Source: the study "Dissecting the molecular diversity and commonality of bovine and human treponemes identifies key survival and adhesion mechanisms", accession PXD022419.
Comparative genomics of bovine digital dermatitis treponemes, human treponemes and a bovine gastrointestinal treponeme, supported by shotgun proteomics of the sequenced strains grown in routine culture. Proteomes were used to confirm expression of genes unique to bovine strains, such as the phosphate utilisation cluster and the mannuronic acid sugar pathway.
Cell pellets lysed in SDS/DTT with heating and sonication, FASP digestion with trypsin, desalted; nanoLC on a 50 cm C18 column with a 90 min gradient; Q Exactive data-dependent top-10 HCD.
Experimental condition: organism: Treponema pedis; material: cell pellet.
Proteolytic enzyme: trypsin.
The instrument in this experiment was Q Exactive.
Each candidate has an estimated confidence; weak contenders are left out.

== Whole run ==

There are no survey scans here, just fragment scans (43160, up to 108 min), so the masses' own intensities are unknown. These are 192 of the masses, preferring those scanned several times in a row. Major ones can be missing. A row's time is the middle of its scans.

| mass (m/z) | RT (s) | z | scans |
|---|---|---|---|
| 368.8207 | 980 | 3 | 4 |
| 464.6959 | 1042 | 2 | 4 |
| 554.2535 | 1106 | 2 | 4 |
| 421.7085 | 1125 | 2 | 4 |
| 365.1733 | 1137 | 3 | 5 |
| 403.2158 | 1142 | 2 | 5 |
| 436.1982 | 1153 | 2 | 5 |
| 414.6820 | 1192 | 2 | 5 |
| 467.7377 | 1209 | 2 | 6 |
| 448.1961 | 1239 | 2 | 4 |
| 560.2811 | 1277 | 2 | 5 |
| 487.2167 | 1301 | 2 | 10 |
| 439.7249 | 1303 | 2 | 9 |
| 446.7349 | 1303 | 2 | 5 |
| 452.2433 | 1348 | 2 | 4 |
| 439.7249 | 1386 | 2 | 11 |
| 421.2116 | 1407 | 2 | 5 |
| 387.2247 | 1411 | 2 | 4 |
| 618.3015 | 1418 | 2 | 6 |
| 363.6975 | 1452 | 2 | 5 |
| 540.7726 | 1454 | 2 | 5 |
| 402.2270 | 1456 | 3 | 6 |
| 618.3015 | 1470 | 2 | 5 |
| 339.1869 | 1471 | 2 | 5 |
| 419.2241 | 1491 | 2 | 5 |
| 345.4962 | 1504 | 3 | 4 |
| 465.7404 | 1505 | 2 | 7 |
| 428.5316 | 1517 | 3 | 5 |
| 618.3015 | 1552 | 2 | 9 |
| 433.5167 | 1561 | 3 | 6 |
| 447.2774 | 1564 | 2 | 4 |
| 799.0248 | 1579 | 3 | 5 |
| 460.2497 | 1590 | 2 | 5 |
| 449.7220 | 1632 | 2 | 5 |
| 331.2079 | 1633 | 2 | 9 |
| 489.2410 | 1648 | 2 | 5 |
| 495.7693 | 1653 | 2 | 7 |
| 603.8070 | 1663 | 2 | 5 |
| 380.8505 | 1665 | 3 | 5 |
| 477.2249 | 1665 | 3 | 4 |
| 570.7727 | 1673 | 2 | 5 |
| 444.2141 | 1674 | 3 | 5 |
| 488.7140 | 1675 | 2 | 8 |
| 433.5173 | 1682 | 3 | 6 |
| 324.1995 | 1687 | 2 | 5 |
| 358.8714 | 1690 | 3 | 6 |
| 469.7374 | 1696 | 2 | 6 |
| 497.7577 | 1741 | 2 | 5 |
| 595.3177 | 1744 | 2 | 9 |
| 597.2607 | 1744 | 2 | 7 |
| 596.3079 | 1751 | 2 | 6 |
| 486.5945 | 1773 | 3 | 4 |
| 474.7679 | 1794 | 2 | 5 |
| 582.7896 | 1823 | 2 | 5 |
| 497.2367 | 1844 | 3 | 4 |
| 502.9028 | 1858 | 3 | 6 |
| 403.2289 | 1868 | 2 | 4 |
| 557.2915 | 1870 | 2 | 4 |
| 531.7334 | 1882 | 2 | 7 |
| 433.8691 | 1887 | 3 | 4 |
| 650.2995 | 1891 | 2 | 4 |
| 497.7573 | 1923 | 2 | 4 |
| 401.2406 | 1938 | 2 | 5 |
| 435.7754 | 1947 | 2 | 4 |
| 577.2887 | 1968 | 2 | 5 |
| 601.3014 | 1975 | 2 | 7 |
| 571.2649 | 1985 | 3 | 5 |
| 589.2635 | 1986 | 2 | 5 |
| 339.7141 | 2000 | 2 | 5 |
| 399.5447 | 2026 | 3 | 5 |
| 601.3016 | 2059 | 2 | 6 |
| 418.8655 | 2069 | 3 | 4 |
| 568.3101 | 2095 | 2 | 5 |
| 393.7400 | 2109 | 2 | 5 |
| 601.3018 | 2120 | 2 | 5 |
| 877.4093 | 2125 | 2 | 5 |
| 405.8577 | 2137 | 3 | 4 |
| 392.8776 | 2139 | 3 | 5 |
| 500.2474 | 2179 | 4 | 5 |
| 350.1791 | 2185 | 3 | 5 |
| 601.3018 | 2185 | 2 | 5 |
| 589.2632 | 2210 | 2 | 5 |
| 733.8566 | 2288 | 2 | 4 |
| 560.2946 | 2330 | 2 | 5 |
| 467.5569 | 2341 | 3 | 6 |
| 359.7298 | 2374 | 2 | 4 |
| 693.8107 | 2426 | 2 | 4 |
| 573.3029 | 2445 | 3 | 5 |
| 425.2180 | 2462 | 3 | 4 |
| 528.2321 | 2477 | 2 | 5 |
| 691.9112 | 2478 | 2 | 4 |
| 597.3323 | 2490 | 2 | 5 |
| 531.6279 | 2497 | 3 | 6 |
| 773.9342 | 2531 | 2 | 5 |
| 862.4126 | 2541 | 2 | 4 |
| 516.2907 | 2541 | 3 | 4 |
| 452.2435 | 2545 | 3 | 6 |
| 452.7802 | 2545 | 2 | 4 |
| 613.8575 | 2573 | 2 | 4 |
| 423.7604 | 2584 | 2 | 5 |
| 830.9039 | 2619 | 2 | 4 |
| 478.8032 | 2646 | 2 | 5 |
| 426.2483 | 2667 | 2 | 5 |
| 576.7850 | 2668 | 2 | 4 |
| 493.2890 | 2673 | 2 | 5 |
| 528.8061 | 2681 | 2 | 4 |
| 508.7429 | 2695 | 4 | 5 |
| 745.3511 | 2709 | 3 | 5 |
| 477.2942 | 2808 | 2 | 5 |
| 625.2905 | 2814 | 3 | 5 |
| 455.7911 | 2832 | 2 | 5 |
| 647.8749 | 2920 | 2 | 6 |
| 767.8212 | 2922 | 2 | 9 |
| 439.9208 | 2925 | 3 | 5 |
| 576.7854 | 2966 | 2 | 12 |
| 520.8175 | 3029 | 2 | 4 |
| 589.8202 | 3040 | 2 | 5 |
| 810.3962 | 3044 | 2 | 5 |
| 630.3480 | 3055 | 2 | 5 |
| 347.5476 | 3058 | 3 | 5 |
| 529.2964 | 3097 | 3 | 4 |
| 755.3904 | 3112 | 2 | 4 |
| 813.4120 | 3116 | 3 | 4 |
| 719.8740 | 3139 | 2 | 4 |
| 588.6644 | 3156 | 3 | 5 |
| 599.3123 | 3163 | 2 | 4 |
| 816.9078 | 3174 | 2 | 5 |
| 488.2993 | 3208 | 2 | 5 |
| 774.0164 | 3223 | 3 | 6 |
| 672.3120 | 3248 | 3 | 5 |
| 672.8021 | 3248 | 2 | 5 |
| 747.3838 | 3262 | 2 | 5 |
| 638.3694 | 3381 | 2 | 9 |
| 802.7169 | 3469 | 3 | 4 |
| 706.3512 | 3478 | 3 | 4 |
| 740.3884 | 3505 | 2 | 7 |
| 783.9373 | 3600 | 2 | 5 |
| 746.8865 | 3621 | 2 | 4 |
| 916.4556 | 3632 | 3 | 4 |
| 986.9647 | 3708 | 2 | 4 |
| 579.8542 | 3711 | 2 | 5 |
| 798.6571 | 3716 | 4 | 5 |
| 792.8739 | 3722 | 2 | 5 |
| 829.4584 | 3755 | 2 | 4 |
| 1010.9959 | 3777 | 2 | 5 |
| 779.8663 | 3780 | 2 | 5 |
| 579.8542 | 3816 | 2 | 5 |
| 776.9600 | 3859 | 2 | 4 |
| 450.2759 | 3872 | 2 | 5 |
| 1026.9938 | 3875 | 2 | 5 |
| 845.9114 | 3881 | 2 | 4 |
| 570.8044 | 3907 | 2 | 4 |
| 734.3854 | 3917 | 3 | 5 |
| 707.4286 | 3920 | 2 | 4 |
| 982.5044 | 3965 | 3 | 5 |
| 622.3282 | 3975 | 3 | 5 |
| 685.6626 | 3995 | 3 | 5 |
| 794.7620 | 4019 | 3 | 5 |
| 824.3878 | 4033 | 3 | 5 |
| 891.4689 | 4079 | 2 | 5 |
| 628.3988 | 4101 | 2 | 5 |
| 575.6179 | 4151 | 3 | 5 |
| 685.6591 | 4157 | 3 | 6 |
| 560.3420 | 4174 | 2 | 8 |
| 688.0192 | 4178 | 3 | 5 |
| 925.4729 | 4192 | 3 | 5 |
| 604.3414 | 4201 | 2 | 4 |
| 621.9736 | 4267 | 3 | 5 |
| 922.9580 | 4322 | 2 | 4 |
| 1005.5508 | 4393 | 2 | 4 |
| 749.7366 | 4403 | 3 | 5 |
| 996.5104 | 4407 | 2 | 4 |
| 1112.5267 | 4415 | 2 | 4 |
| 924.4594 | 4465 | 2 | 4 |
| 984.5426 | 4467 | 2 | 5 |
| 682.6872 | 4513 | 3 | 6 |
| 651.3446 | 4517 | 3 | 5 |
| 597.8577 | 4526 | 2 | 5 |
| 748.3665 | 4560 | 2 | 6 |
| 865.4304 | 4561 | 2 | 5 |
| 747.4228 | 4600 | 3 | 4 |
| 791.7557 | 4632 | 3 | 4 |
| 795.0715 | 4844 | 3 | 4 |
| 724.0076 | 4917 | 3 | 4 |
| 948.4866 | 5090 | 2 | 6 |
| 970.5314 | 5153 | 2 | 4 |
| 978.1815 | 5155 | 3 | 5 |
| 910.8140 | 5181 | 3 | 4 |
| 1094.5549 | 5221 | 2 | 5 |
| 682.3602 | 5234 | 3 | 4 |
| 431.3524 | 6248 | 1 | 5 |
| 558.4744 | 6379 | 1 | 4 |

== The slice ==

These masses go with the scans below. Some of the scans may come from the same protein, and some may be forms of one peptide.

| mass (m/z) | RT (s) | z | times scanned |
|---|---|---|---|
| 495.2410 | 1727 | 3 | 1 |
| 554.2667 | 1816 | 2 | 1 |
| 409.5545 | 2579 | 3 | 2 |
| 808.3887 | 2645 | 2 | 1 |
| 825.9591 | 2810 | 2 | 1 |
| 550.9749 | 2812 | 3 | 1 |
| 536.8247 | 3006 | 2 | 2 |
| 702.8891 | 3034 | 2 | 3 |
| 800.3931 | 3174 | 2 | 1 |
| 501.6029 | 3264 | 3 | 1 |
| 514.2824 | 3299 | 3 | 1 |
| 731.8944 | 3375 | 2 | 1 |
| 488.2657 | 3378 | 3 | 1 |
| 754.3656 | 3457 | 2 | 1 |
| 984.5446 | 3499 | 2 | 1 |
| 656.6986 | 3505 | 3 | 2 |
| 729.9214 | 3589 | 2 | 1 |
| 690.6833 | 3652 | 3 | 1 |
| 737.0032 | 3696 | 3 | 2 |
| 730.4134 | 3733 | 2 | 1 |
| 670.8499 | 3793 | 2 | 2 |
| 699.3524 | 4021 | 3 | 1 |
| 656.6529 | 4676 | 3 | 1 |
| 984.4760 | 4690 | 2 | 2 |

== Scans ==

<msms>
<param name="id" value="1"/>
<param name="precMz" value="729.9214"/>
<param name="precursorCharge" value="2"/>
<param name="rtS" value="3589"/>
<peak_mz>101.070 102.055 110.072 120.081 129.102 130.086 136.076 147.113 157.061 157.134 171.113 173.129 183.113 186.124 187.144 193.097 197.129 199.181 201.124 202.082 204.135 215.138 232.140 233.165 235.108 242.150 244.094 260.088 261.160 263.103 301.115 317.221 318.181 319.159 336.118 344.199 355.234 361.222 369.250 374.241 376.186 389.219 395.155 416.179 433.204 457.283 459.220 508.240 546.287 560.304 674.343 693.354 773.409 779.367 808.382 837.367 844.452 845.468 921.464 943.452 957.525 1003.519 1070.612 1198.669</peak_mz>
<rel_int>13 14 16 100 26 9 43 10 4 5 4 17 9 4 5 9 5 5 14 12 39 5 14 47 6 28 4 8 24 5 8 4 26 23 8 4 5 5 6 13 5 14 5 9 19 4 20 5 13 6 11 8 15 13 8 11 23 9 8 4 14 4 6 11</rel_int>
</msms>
Candidate: FLGALLAVNGENLK, probability 0.99
Marked peaks: imm F (120.081), a2+ (233.165), int(LGA) (242.150), b3+ (318.181), y1-H2O+ (129.102), b2+ (261.160), y8+ (844.452), y7+ (773.409), imm E (102.055), b4+ (389.219), y9+ (957.525), y3+ (374.241), y6+ (674.343), y12+ (1198.669), y1+ (147.113), y1-NH3+ (130.086), int(NGE) (301.115), y10+ (1070.612), y5+ (560.304), int(ALLA) (369.250), a4+ (361.222), int(LGAL) (355.234)

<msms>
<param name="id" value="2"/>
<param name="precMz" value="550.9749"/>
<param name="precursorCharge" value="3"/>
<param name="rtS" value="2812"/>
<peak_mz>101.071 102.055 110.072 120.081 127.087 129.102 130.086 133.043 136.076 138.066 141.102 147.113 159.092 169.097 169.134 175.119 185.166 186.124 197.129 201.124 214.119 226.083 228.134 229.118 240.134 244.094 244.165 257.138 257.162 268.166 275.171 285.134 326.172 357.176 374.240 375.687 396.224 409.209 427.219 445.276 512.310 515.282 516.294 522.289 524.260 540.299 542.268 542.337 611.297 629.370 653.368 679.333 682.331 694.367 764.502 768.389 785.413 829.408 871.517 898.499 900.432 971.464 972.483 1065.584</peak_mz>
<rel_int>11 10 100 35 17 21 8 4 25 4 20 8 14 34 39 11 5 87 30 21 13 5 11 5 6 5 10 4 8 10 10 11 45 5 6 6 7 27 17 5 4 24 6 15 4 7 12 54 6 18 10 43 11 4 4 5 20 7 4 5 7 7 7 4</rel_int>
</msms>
Candidate: NVPVETLINEPAVQK, probability 0.99
Marked peaks: a2+ (186.124), int(PVE) (326.172), y1-H2O+ (129.102), y7+ (785.413), int(PVET) (427.219), b2+ (214.119), imm Q (101.071), int(PAV) (268.166), imm E (102.055), y2+ (275.171), y6-H2O+ (653.368), y1+ (147.113), y2-H2O+ (257.162), y1-NH3+ (130.086), int(PAVQ) (396.224), int(PVETL) (540.299), y3+ (374.240), y7-NH3+ (768.389), y8+ (898.499), y4+ (445.276), int(INE) (357.176)
Likely interfering peptide: HFVTGHAAFAYLC[Carbamidomethyl]R, charge 3, m/z 550.61; its peaks: y1+ (175.119), b2+ (285.134), b5+ (542.268), y4+ (611.297), b6+ (679.333), y5+ (682.331), y6+ (829.408)

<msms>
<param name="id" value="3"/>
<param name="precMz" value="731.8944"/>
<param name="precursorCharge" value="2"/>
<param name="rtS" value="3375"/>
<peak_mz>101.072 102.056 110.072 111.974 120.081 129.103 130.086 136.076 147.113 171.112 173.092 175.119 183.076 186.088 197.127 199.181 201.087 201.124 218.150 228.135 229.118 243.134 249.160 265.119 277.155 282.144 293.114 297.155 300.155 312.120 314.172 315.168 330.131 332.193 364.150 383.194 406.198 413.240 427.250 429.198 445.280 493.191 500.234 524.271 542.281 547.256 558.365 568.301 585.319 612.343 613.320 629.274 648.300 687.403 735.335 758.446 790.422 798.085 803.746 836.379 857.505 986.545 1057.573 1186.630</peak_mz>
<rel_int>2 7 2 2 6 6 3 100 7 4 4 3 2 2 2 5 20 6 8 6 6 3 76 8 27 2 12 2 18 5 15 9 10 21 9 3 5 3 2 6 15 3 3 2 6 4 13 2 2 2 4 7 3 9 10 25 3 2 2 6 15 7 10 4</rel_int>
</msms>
Candidate: LYEAEVAELINAK, probability 0.99
Marked peaks: imm Y (136.076), a2+ (249.160), b2+ (277.155), y7+ (758.446), y3+ (332.193), int(EA) (201.087), int(AEV) (300.155), y4+ (445.280), int(AEL) (314.172), y8+ (857.505), y5+ (558.365), int(YE) (293.114), int(EAE) (330.131), int(YEA) (364.150), y6+ (687.403), y3-NH3+ (315.168), int(YE-CO) (265.119), y2+ (218.150), y1+ (147.113), imm E (102.056), y9+ (986.545), int(EAEV) (429.198), int(IN) (228.135), y2-NH3+ (201.124), y1-H2O+ (129.103), int(EV) (229.118), b3+ (406.198), int(EAE-H2O) (312.120), int(VA) (171.112), int(EA-CO) (173.092), y11+ (1186.630), int(EL) (243.134), int(VAEL) (413.240), y1-NH3+ (130.086), int(YEAE) (493.191), int(EA-H2O) (183.076), int(AEV-H2O) (282.144), int(NA) (186.088)

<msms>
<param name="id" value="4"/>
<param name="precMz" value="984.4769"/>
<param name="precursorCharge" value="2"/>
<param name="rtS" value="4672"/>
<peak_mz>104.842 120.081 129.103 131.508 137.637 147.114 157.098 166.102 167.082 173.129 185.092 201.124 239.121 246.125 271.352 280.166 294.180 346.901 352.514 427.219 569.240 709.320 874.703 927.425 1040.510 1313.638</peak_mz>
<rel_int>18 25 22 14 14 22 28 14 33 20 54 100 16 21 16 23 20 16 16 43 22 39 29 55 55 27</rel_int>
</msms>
Candidate: DIPSLEC[Carbamidomethyl]IIAFDNADFK, probability 0.90
Marked peaks: a2+ (201.124), y9+ (1040.510), y8+ (927.425), int(PS) (185.092), int(PSLE) (427.219), y6+ (709.320), int(PS-H2O) (167.082), int(PS-CO) (157.098), y11+ (1313.638), imm F (120.081), y1+ (147.114), y1-H2O+ (129.103), y2+ (294.180)

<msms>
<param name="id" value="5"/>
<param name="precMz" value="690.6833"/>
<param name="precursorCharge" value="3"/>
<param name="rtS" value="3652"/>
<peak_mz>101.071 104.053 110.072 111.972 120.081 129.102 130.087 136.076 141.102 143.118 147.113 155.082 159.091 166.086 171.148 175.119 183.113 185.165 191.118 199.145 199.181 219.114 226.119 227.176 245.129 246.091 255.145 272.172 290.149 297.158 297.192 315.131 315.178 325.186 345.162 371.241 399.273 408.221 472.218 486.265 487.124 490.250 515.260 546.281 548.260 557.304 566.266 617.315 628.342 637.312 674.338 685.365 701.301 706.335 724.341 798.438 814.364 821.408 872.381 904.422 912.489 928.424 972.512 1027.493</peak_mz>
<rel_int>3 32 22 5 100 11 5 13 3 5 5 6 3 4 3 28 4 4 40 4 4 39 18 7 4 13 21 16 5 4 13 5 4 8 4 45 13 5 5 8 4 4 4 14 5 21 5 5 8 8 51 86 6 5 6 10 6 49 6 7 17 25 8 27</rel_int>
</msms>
Candidate: EWLHASFGVMNLGAADVPR, probability 0.99
Marked peaks: imm F (120.081), y7+ (685.365), y16++ (821.408), y3+ (371.241), imm M (104.053), y1+ (175.119), b9+ (1027.493), b8+ (928.424), imm H (110.072), y2-NH3+ (255.145), y5+ (557.304), y9+ (912.489), y2+ (272.172), int(MN) (246.091), y8+ (798.438), y4+ (486.265), y6+ (628.342), b5+ (637.312), b6+ (724.341), b4+ (566.266), b6-H2O+ (706.335), b4-H2O+ (548.260), int(GAAD) (315.131), imm W (159.091)

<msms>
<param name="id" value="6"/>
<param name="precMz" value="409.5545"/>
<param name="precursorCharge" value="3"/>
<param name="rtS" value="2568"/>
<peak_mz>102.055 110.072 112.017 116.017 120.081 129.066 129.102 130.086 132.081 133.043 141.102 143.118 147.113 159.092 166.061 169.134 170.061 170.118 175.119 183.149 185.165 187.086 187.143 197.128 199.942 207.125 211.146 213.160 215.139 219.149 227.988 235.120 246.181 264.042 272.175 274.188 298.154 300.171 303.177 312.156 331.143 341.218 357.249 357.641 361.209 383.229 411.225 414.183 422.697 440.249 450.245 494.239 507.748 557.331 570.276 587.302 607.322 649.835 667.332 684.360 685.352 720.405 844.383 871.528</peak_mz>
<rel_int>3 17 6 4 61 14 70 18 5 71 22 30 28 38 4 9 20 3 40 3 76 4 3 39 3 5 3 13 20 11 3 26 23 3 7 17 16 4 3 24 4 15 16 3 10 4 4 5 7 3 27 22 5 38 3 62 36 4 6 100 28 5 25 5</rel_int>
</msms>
Candidate: VLGLC[Carbamidomethyl]PHFQR, probability 0.99
Marked peaks: y5+ (684.360), a2+ (185.165), imm C(cam) (133.043), y4+ (587.302), imm F (120.081), y1+ (175.119), y3+ (450.245), y6+ (844.383), imm H (110.072), b2+ (213.160), y6++ (422.697), y5-NH3+ (667.332), y6-NH3++ (414.183), y8++ (507.748), int(GLC[Carbamidomethyl]) (331.143), y4-NH3+ (570.276), y2+ (303.177)

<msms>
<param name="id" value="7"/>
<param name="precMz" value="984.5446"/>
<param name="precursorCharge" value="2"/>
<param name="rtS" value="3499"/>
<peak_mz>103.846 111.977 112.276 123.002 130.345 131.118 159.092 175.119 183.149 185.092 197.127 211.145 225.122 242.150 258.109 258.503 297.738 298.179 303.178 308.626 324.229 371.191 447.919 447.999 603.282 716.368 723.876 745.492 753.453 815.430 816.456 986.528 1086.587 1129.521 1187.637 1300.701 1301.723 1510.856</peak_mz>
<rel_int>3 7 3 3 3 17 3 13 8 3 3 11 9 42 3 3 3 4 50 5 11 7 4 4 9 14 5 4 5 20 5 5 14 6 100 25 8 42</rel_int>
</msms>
Candidate: LQESPLITTAVVLGQDQR, probability 0.99
Marked peaks: y11+ (1187.637), y2+ (303.178), y14+ (1510.856), b2+ (242.150), y7+ (815.430), y6+ (716.368), y10+ (1086.587), y1+ (175.119), int(PLI) (324.229), int(PL) (211.145), y5+ (603.282), b2-NH3+ (225.122), int(PL-CO) (183.149), b3+ (371.191), int(QE) (258.109), int(SP) (185.092)

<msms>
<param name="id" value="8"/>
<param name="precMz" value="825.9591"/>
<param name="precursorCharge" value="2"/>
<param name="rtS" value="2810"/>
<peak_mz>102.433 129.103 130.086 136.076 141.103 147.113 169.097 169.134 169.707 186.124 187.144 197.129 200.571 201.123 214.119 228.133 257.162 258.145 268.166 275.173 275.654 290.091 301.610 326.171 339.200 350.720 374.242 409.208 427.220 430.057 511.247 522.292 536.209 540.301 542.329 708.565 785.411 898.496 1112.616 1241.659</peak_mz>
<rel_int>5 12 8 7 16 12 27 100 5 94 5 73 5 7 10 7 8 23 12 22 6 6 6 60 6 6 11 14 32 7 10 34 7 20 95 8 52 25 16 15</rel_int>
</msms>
The same neutral mass as scan 2, in a different charge state and at about the same time. Recurring here: scan 2's b2+, y1+, y2+, y3+, y7+ and y8+.
Candidate: NVPVETLINEPAVQK, probability 0.99
Marked peaks: int(VP-CO) (169.134), y5+ (542.329), a2+ (186.124), int(VP) (197.129), int(PVE) (326.171), y7+ (785.411), int(PVET) (427.220), int(PA) (169.097), y8+ (898.496), y2-NH3+ (258.145), y2+ (275.173), int(PVETL) (540.301), int(PA-CO) (141.103), y10+ (1112.616), y11+ (1241.659), y1-H2O+ (129.103), y1+ (147.113), int(PAV) (268.166), y3+ (374.242), b2+ (214.119), y1-NH3+ (130.086), y2-H2O+ (257.162), int(IN) (228.133)

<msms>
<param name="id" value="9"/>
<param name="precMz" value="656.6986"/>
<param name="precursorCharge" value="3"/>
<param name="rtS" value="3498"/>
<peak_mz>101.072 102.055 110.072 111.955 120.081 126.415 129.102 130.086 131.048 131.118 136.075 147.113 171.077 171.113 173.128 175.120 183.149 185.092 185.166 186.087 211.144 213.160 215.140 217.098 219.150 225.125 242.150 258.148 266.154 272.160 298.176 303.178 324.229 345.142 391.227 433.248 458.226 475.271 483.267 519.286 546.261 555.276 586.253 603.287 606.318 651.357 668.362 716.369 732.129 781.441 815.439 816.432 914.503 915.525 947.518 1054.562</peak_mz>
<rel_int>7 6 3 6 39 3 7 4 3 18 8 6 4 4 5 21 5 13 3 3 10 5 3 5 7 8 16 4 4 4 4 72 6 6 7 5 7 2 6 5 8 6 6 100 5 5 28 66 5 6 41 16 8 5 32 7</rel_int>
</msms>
Same neutral mass as scan 7, at another charge and at about the same time. Shared peaks include scan 7's b2+, y1+, y2+, y5+, y6+ and y7+.
Candidate: LQESPLITTAVVLGQDQR, probability 0.99
Marked peaks: y5+ (603.287), y2+ (303.178), y6+ (716.369), y7+ (815.439), b6+ (668.362), y1+ (175.120), b2+ (242.150), int(SP) (185.092), int(PL) (211.144), y4+ (546.261), y8+ (914.503), b2-NH3+ (225.125), b4+ (458.226), b10+ (1054.562), imm Q (101.072), int(QES) (345.142), y5-NH3+ (586.253), b5+ (555.276), b7+ (781.441), int(PLI) (324.229), imm E (102.055), int(VL) (213.160), int(PL-CO) (183.149), int(AV) (171.113), int(TAV) (272.160), int(SPL) (298.176), int(IT) (215.140), int(VL-CO) (185.166), int(GQ) (186.087)

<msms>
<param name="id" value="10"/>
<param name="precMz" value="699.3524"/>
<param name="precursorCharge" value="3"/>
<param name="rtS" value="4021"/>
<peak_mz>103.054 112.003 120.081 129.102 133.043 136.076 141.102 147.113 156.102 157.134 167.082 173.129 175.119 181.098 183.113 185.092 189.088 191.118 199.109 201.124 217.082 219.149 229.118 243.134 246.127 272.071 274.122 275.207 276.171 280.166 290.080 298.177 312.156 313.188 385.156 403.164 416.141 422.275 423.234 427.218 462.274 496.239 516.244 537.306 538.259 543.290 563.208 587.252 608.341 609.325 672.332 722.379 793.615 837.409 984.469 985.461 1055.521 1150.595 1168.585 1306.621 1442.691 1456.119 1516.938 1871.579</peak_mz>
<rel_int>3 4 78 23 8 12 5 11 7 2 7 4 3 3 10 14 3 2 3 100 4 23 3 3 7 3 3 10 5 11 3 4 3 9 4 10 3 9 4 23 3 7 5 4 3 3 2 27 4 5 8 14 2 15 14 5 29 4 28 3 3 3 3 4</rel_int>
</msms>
Compared with scan 4, this peptide measures about 128.10 Da heavier. Recurring here: that scan's y1+. Moved by the same mass: scan 4's y2+ to 422.275 (y3+ here), y6+ to 837.409 (y7+ here), y8+ to 1055.521 (y9+ here), y9+ to 1168.585 (y10+ here).
Candidate: DIPSLEC[Carbamidomethyl]IIAFDNADFKK, probability 0.99
Marked peaks: a2+ (201.124), imm F (120.081), y9+ (1055.521), y10+ (1168.585), int(PSLEC[Carbamidomethyl]) (587.252), y1-H2O+ (129.102), int(PSLE) (427.218), y7+ (837.409), y8+ (984.469), y6+ (722.379), int(PS) (185.092), y1+ (147.113), int(LEC[Carbamidomethyl]) (403.164), y2+ (275.207), y3+ (422.275), imm C(cam) (133.043), int(C[Carbamidomethyl]I-CO) (246.127), int(PS-H2O) (167.082), int(LEC[Carbamidomethyl]I) (516.244), int(FK) (276.171), y4+ (537.306), int(LEC[Carbamidomethyl]-H2O) (385.156), y10-H2O+ (1150.595), a3+ (298.177), y5+ (608.341), b2+ (229.118), int(EC[Carbamidomethyl]-H2O) (272.071), int(DNAD) (416.141), int(C[Carbamidomethyl]I) (274.122), int(LE) (243.134), int(EC[Carbamidomethyl]) (290.080)

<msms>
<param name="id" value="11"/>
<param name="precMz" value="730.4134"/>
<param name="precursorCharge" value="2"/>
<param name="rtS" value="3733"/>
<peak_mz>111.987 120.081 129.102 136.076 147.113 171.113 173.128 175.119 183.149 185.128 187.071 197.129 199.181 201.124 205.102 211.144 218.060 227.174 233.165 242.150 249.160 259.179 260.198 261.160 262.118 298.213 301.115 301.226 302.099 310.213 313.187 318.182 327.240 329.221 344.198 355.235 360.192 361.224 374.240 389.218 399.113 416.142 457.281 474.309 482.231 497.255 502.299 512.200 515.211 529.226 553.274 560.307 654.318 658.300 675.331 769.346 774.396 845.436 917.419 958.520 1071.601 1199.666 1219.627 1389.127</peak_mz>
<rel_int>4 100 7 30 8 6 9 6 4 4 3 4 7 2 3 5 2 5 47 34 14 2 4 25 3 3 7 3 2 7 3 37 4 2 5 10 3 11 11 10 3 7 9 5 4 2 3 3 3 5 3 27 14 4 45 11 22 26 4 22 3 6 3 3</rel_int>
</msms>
Against scan 1, this peptide measures about 0.98 Da heavier. Shared peaks include scan 1's b2+, b3+, b4+, y1+, y3+ and y5+. Moved by the same mass: scan 1's y6+ to 675.331, y7+ to 774.396, y8+ to 845.436, y9+ to 958.520, y10+ to 1071.601.
Candidate: FLGALLAVN[Deamidated]GENLK, probability 0.99
Marked peaks: imm F (120.081), a2+ (233.165), y6+ (675.331), b3+ (318.182), int(LGA) (242.150), y5+ (560.307), y8+ (845.436), b2+ (261.160), y9+ (958.520), y7+ (774.396), a4+ (361.224), y3+ (374.240), b4+ (389.218), int(LGAL) (355.235), y1+ (147.113), int(GEN) (301.115), int(N[Deamidated]GEN) (416.142), y1-H2O+ (129.102), int(LL-CO) (199.181), y12+ (1199.666), int(LG) (171.113), int(LL) (227.174), a5+ (474.309), y2+ (260.198), y6-NH3+ (658.300), int(AL) (185.128), y10+ (1071.601), b5+ (502.299), int(GE) (187.071), int(ALL) (298.213), int(N[Deamidated]GE) (302.099)

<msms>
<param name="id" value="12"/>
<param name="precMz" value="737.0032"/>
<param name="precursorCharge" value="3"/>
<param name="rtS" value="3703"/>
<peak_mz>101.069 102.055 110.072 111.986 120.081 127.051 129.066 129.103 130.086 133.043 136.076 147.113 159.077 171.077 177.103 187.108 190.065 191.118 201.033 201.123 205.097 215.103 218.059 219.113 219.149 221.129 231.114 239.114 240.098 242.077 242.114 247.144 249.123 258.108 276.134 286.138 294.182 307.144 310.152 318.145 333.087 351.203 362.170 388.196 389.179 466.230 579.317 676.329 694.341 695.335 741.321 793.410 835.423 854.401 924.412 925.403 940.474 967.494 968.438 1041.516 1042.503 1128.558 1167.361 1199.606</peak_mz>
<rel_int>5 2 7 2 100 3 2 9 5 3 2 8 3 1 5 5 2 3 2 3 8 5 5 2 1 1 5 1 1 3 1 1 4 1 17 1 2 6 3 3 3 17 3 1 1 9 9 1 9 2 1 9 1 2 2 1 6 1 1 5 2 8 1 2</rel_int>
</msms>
Candidate: GC[Carbamidomethyl]DATEQEITHILSFAEC[Carbamidomethyl]K, probability 0.90
Marked peaks: imm F (120.081), y1-H2O+ (129.103), y1+ (147.113), imm H (110.072), y2+ (307.144), b2+ (218.059), y1-NH3+ (130.086), imm Q (101.069), b3+ (333.087), int(FA-CO) (191.118), int(LS) (201.123), imm C(cam) (133.043), y7+ (854.401), int(FA) (219.113), imm E (102.055), a2+ (190.065), int(TH) (239.114), y6+ (741.321), int(EQ-H2O) (240.098), int(EQ) (258.108), y8+ (967.494)

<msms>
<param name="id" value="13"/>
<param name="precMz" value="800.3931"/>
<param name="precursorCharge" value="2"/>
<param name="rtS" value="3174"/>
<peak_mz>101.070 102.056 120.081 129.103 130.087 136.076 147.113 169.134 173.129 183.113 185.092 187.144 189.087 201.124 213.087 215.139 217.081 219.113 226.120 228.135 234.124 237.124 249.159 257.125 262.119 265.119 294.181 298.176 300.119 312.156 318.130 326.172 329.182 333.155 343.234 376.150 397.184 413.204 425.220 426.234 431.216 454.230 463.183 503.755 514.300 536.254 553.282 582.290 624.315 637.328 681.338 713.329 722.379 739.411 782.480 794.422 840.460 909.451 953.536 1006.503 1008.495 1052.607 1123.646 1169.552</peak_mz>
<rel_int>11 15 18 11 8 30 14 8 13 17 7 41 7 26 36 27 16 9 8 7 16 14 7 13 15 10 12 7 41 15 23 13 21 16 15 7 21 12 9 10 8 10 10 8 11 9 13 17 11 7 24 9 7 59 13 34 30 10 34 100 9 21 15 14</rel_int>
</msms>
Candidate: ISETYPDIGAQMFK, probability 0.99
Marked peaks: y9+ (1006.503), int(SET-H2O) (300.119), y7+ (794.422), imm Y (136.076), b2+ (201.124), y6+ (681.338), int(SET) (318.130), imm F (120.081), int(PDIGAQ) (582.290), b2-H2O+ (183.113), b3-H2O+ (312.156), imm E (102.056), y10+ (1169.552), y1+ (147.113), y4+ (553.282), int(PDI) (326.172), a2+ (173.129), int(GAQ) (257.125), b4-H2O+ (413.204), y2+ (294.181), imm Q (101.070), y1-H2O+ (129.103), y5+ (624.315), y8+ (909.451), int(PDIGA) (454.230), y4-NH3+ (536.254), y3+ (425.220), y1-NH3+ (130.087), b4+ (431.216), y9++ (503.755), int(YPD) (376.150)
Likely interfering peptide: TLNFAVLTPQGNPVK, charge 2, m/z 799.95; its peaks: b2+ (215.139), b3+ (329.182), y3+ (343.234), y5+ (514.300), y7+ (739.411), y8+ (840.460), y9+ (953.536), y10+ (1052.607), y11+ (1123.646)

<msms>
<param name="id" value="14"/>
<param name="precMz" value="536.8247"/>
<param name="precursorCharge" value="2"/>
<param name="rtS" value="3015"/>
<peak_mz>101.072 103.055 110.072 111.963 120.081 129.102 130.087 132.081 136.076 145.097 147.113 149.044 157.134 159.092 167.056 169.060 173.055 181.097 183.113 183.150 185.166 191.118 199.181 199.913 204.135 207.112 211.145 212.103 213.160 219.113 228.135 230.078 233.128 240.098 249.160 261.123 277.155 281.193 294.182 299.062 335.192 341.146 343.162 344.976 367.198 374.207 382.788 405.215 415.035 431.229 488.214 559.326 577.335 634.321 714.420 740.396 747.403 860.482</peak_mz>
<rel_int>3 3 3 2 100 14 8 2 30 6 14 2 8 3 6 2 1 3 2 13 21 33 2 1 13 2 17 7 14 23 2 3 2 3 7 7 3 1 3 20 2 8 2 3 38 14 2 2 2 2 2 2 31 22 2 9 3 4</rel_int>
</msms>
Candidate: IVLLPNEFK, probability 0.98
Marked peaks: imm F (120.081), y5+ (634.321), a2+ (185.166), b2+ (213.160), y1+ (147.113), y1-H2O+ (129.102), y6++ (374.207), int(PNE) (341.146), y1-NH3+ (130.087), y7+ (860.482), y2-NH3+ (277.155), y6+ (747.403), y2+ (294.182), int(PNEF) (488.214), y3-H2O+ (405.215)

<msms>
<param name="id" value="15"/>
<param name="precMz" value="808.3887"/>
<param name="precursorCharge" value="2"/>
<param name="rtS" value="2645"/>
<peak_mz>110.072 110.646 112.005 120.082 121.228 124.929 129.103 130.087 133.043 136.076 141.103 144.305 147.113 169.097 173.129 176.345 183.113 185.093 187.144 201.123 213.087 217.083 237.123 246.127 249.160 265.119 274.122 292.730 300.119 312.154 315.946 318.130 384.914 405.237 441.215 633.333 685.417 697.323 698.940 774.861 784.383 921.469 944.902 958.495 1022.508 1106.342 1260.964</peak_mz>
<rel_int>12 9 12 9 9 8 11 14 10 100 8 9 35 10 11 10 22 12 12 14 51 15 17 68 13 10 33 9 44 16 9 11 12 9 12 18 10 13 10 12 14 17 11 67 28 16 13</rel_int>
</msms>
Compared with scan 13, this peptide measures about 15.99 Da heavier. Recurring here: scan 13's b2+ and y1+. Moved by the same mass: scan 13's y3+ to 441.215, y6+ to 697.323, y9+ to 1022.508.
Candidate: ISETYPDIGAQM[Oxidation]FK, probability 0.90
Marked peaks: imm Y (136.076), y9-CH4SO+ (958.495), int(SET-H2O) (300.119), y1+ (147.113), y9+ (1022.508), b2-H2O+ (183.113), y6-CH4SO+ (633.333), b3-H2O+ (312.154), b2+ (201.123), y1-NH3+ (130.087), y6+ (697.323), y3+ (441.215), y1-H2O+ (129.103), int(SET) (318.130), a2+ (173.129), imm F (120.082)

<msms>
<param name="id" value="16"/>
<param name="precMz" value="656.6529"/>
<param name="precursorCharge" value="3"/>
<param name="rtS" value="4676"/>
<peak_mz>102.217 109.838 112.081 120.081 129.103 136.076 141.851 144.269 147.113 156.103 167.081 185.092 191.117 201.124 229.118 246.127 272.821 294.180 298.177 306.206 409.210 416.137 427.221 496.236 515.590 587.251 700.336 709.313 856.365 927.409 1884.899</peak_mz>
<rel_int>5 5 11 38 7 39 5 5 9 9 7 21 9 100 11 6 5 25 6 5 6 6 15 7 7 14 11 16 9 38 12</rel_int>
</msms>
The same neutral mass as scan 4, at another charge and at about the same time. Recurring here: scan 4's y1+, y2+, y6+ and y8+.
Candidate: DIPSLEC[Carbamidomethyl]IIAFDNADFK, probability 0.90
Marked peaks: a2+ (201.124), y8+ (927.409), imm F (120.081), y2+ (294.180), int(PS) (185.092), y6+ (709.313), int(PSLE) (427.221), int(PSLEC[Carbamidomethyl]) (587.251), int(PSLEC[Carbamidomethyl]I) (700.336), b2+ (229.118), y1+ (147.113), int(PS-H2O) (167.081), y1-H2O+ (129.103), y3+ (409.210), int(DNAD) (416.137), a3+ (298.177)

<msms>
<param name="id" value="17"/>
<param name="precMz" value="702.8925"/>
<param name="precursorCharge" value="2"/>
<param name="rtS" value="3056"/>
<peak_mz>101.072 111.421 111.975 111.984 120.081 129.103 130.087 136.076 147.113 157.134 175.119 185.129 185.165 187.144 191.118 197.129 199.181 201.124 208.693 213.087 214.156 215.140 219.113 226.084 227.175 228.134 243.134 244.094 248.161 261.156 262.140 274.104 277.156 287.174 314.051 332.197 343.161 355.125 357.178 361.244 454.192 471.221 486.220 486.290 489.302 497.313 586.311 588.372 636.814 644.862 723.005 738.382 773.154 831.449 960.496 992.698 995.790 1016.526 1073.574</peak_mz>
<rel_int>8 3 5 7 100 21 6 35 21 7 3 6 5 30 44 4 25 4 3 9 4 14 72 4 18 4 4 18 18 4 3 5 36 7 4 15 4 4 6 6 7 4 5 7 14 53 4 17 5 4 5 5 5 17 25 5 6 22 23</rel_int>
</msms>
Candidate: FAILENEVQITK, probability 0.99
Marked peaks: imm F (120.081), b2+ (219.113), a2+ (191.118), int(IT-CO) (187.144), y8+ (960.496), int(IL-CO) (199.181), y9+ (1073.574), y1-H2O+ (129.103), y1+ (147.113), int(EN) (244.094), y2+ (248.161), int(IL) (227.175), y5+ (588.372), y7+ (831.449), b3+ (332.197), int(IT) (215.140), y4+ (489.302), imm Q (101.072), int(AI-CO) (157.134), int(AI) (185.129), y1-NH3+ (130.087), int(LEN) (357.178), y3+ (361.244), int(LENE) (486.220), int(VQ) (228.134), int(NEVQ) (471.221), int(LE) (243.134), int(EN-H2O) (226.084), int(NEV) (343.161), int(IT-H2O) (197.129)

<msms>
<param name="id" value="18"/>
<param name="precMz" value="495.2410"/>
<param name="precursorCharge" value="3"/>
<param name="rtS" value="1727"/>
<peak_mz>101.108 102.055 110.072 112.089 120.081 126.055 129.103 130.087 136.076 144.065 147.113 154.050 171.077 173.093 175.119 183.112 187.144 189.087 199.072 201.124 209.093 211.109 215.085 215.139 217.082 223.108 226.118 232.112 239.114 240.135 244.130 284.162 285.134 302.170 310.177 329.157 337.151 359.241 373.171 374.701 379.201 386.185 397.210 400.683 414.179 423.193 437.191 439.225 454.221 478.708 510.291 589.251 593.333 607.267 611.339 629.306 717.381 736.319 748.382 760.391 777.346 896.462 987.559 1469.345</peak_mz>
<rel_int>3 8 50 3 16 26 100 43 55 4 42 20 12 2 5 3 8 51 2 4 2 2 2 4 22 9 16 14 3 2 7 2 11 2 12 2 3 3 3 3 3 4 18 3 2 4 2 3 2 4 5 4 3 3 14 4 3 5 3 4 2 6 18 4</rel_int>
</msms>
Candidate: SEDKEFHTLSYK, probability 0.99
Marked peaks: y1-H2O+ (129.103), imm Y (136.076), a2+ (189.087), imm H (110.072), y1-NH3+ (130.087), y1+ (147.113), b2+ (217.082), y3+ (397.210), imm F (120.081), y5+ (611.339), y2+ (310.177), int(FH) (285.134), imm E (102.055), int(TL-CO) (187.144), int(DK) (244.130), b6+ (736.319), y4+ (510.291), int(TL) (215.139), int(LS) (201.124), b5+ (589.251), int(FHT) (386.185), b8-H2O++ (478.708), int(EDK) (373.171), y6++ (374.701), imm K (101.108), y5-H2O+ (593.333), int(HT) (239.114), int(LS-H2O) (183.112), y3-H2O+ (379.201), y7-H2O++ (439.225), b7++ (437.191), int(TLS-H2O) (284.162), int(EFH) (414.179), int(TLS) (302.170), b2-H2O+ (199.072)

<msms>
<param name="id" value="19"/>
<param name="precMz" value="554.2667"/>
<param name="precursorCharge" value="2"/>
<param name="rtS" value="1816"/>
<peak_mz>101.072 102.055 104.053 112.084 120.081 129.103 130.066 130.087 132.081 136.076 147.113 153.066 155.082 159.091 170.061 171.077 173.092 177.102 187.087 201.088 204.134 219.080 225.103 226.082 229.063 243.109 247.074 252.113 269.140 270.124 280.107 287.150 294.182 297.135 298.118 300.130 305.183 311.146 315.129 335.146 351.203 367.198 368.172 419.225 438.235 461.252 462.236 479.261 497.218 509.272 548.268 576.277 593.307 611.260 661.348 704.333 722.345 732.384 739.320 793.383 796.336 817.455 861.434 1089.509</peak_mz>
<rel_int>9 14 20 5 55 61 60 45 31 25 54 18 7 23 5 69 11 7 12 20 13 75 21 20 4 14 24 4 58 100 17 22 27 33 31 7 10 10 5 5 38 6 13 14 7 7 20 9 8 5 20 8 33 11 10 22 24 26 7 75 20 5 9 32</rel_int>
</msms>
Candidate: QWAENQGFK, probability 0.99
Marked peaks: y7+ (793.383), y1-H2O+ (129.103), imm F (120.081), y1+ (147.113), y1-NH3+ (130.087), y3+ (351.203), y5+ (593.307), b2-H2O+ (297.135), b2-NH3+ (298.118), y2+ (294.182), y6+ (722.345), imm W (159.091), y6-H2O+ (704.333), a2+ (287.150), y4-NH3+ (462.236), b7-H2O+ (796.336), imm E (102.055), b3-H2O+ (368.172), b5-H2O+ (611.260), y4+ (479.261), a1+ (101.072), y5-NH3+ (576.277), b4-H2O+ (497.218), y4-H2O+ (461.252), b6-H2O+ (739.320), int(NQG) (300.130), int(AEN) (315.129)

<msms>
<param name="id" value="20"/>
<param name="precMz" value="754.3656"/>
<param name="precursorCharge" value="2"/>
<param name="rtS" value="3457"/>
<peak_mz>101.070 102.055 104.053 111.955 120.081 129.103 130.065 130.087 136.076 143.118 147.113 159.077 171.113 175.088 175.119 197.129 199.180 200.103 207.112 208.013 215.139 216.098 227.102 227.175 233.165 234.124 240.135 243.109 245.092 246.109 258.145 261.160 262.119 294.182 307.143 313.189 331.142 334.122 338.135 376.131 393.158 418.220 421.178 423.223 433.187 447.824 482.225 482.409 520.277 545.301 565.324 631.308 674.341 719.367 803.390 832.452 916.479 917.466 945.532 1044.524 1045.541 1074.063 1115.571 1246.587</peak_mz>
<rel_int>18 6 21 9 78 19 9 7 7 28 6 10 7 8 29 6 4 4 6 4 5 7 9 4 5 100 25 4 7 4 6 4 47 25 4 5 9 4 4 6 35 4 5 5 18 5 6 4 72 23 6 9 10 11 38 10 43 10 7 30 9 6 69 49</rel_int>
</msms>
Candidate: NFMAQLEELQER, probability 0.99
Marked peaks: a2+ (234.124), imm F (120.081), y9+ (1115.571), y10+ (1246.587), b2+ (262.119), y7+ (916.479), y6+ (803.390), b3+ (393.158), y8+ (1044.524), y1+ (175.119), y4+ (545.301), imm M (104.053), imm Q (101.070), y5+ (674.341), int(MAQ) (331.142), b2-NH3+ (245.092), b3-NH3+ (376.131), imm E (102.055), int(AQL) (313.189), int(AQ) (200.103)
Likely interfering peptide: GLSASFIIAQPEFK, charge 2, m/z 754.41; its peaks: y1+ (147.113), b2+ (171.113), b3+ (258.145), y2+ (294.182), y3+ (423.223), y4+ (520.277), y6+ (719.367), y7+ (832.452)

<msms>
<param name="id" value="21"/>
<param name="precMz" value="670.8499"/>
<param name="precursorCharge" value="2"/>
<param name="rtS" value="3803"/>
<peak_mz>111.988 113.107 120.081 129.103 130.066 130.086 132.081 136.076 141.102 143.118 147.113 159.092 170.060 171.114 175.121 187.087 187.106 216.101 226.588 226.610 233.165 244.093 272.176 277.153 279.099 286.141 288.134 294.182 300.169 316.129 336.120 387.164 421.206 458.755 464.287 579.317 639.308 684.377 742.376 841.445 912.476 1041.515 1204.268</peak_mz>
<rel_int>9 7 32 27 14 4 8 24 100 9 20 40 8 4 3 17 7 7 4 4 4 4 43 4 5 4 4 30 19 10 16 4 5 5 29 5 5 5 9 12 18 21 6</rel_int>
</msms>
Candidate: IWEAVYDGIFK, probability 0.98
Marked peaks: a2+ (272.176), imm W (159.092), imm F (120.081), y2+ (294.182), y4+ (464.287), y1-H2O+ (129.103), imm Y (136.076), y9+ (1041.515), y1+ (147.113), b2+ (300.169), y8+ (912.476), int(YDG) (336.120), y7+ (841.445), int(WE) (316.129), y6+ (742.376), int(AV-CO) (143.118), int(YD) (279.099), y5+ (579.317), int(DGI) (286.141), int(WEA) (387.164), y2-NH3+ (277.153), y1-NH3+ (130.086), int(WE-CO) (288.134), int(AV) (171.114)

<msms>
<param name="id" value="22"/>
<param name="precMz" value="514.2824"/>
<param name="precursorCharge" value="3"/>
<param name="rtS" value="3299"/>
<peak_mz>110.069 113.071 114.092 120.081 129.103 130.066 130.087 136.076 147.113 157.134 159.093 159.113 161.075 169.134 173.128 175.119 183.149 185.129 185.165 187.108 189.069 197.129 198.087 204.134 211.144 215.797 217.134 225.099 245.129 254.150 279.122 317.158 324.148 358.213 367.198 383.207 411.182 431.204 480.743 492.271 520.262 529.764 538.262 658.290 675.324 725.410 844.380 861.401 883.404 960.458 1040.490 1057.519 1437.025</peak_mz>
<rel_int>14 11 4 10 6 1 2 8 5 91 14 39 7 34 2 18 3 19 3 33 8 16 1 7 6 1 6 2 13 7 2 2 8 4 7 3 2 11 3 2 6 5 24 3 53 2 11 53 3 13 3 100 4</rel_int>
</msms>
Candidate: AISVLPVWHSFER, probability 0.99
Marked peaks: y8+ (1057.519), a2+ (157.134), y6+ (861.401), y5+ (675.324), int(SV-CO) (159.113), int(PV-CO) (169.134), int(SV) (187.108), y4+ (538.262), b2+ (185.129), y1+ (175.119), int(PV) (197.129), imm H (110.069), imm W (159.093), y7+ (960.458), y6++ (431.204), y6-NH3+ (844.380), imm F (120.081), int(WH) (324.148), b3-H2O+ (254.150), int(LP) (211.144), y8-H2O++ (520.262), y8-NH3+ (1040.490), y5-NH3+ (658.290), y7++ (480.743), int(LP-CO) (183.149), int(PVW) (383.207), int(HS) (225.099)

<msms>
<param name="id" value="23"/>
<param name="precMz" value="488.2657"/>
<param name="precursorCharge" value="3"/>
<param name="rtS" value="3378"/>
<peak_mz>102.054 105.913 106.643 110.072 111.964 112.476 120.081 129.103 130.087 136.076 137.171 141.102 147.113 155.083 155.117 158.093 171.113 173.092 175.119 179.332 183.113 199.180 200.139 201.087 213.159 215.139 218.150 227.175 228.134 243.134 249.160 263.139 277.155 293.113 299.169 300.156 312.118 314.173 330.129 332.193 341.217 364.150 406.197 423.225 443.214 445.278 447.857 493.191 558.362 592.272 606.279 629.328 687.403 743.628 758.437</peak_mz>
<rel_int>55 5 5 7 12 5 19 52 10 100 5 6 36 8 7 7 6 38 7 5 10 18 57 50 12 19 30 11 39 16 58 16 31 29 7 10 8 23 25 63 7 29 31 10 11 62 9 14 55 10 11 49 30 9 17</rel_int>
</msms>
Same neutral mass as scan 3, in a different charge state and at about the same time. Shared peaks include that scan's b3+, y1+, y2+, y3+, y4+, y5+, y6+ and y7+.
Candidate: LYEAEVAELINAK, probability 0.99
Marked peaks: imm Y (136.076), y3+ (332.193), y4+ (445.278), a2+ (249.160), y2-H2O+ (200.139), imm E (102.054), y5+ (558.362), y1-H2O+ (129.103), int(EA) (201.087), int(IN) (228.134), int(EA-CO) (173.092), y1+ (147.113), b2+ (277.155), b3+ (406.197), y2+ (218.150), y6+ (687.403), int(YE) (293.113), int(YEA) (364.150), int(EAE) (330.129), int(AEL) (314.173), int(EL-CO) (215.139), int(LI-CO) (199.180), y7+ (758.437), int(EL) (243.134), int(YEAE) (493.191), b5+ (606.279), int(LI) (227.175), int(AEV) (300.156), y1-NH3+ (130.087), int(EAE-H2O) (312.118), int(LIN) (341.217), int(INA) (299.169), int(VA) (171.113)

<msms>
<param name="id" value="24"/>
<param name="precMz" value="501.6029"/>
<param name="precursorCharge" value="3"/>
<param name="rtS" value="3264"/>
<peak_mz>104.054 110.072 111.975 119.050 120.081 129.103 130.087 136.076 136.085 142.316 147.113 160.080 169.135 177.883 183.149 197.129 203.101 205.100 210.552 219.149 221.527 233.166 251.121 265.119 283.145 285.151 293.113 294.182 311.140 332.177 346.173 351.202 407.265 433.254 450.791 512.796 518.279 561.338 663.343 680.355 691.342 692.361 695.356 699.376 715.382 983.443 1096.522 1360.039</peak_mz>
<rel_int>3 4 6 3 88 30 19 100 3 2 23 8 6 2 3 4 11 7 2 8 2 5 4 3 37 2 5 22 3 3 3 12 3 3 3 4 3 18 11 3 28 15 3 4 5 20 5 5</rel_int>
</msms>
Candidate: LYREEIYELFK, probability 0.99
Marked peaks: imm Y (136.076), imm F (120.081), y1-H2O+ (129.103), b5+ (691.342), y1+ (147.113), y2+ (294.182), y1-NH3+ (130.087), a5+ (663.343), int(YE) (293.113), b8+ (1096.522), y5+ (699.376), b3+ (433.254), y10++ (695.356), b5++ (346.173), y3+ (407.265), int(YE-CO) (265.119)

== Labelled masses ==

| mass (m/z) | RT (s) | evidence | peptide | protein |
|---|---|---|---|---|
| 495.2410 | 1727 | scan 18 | SEDKEFHTLSYK | AMP-binding protein (S6A2U2) |
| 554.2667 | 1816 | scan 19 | QWAENQGFK | AMP-binding protein (S6A2U2) |
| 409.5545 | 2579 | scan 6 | VLGLC[Carbamidomethyl]PHFQR | AMP-binding protein (S6A2U2) |
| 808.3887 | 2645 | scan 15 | ISETYPDIGAQM[Oxidation]FK | AMP-binding protein (S6A2U2) |
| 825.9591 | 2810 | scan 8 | NVPVETLINEPAVQK | AMP-binding protein (S6A2U2) |
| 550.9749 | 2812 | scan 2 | NVPVETLINEPAVQK | AMP-binding protein (S6A2U2) |
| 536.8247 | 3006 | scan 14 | IVLLPNEFK | AMP-binding protein (S6A2U2) |
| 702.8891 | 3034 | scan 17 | FAILENEVQITK | AMP-binding protein (S6A2U2) |
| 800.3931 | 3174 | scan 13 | ISETYPDIGAQMFK | AMP-binding protein (S6A2U2) |
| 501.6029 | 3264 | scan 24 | LYREEIYELFK | AMP-binding protein (S6A2U2) |
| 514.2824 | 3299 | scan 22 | AISVLPVWHSFER | AMP-binding protein (S6A2U2) |
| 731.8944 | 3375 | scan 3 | LYEAEVAELINAK | AMP-binding protein (S6A2U2) |
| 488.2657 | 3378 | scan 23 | LYEAEVAELINAK | AMP-binding protein (S6A2U2) |
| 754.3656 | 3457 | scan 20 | NFMAQLEELQER | AMP-binding protein (S6A2U2) |
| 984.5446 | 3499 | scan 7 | LQESPLITTAVVLGQDQR | AMP-binding protein (S6A2U2) |
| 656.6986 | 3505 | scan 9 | LQESPLITTAVVLGQDQR | AMP-binding protein (S6A2U2) |
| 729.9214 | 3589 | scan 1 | FLGALLAVNGENLK | AMP-binding protein (S6A2U2) |
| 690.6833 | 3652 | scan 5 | EWLHASFGVMNLGAADVPR | AMP-binding protein (S6A2U2) |
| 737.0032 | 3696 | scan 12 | GC[Carbamidomethyl]DATEQEITHILSFAEC[Carbamidomethyl]K | AMP-binding protein (S6A2U2) |
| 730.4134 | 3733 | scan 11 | FLGALLAVN[Deamidated]GENLK | AMP-binding protein (S6A2U2) |
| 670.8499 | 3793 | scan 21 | IWEAVYDGIFK | AMP-binding protein (S6A2U2) |
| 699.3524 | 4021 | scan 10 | DIPSLEC[Carbamidomethyl]IIAFDNADFKK | AMP-binding protein (S6A2U2) |
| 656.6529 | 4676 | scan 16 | DIPSLEC[Carbamidomethyl]IIAFDNADFK | AMP-binding protein (S6A2U2) |
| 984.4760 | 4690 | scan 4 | DIPSLEC[Carbamidomethyl]IIAFDNADFK | AMP-binding protein (S6A2U2) |

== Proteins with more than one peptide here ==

- Scans 1, 2, 3, 4, 5, 6, 7, 8, 9, 10, 11, 12, 13, 14, 15, 16, 17, 18, 19, 20, 21, 22, 23 and 24: 18 peptides of AMP-binding protein (TPE_0470, S6A2U2, Treponema pedis). These scans cover residues 15-40, 73-122, 129-146, 215-226, 235-247, 288-298, 328-337, 524-592, 604-612 and 631-641 of its 641 residues.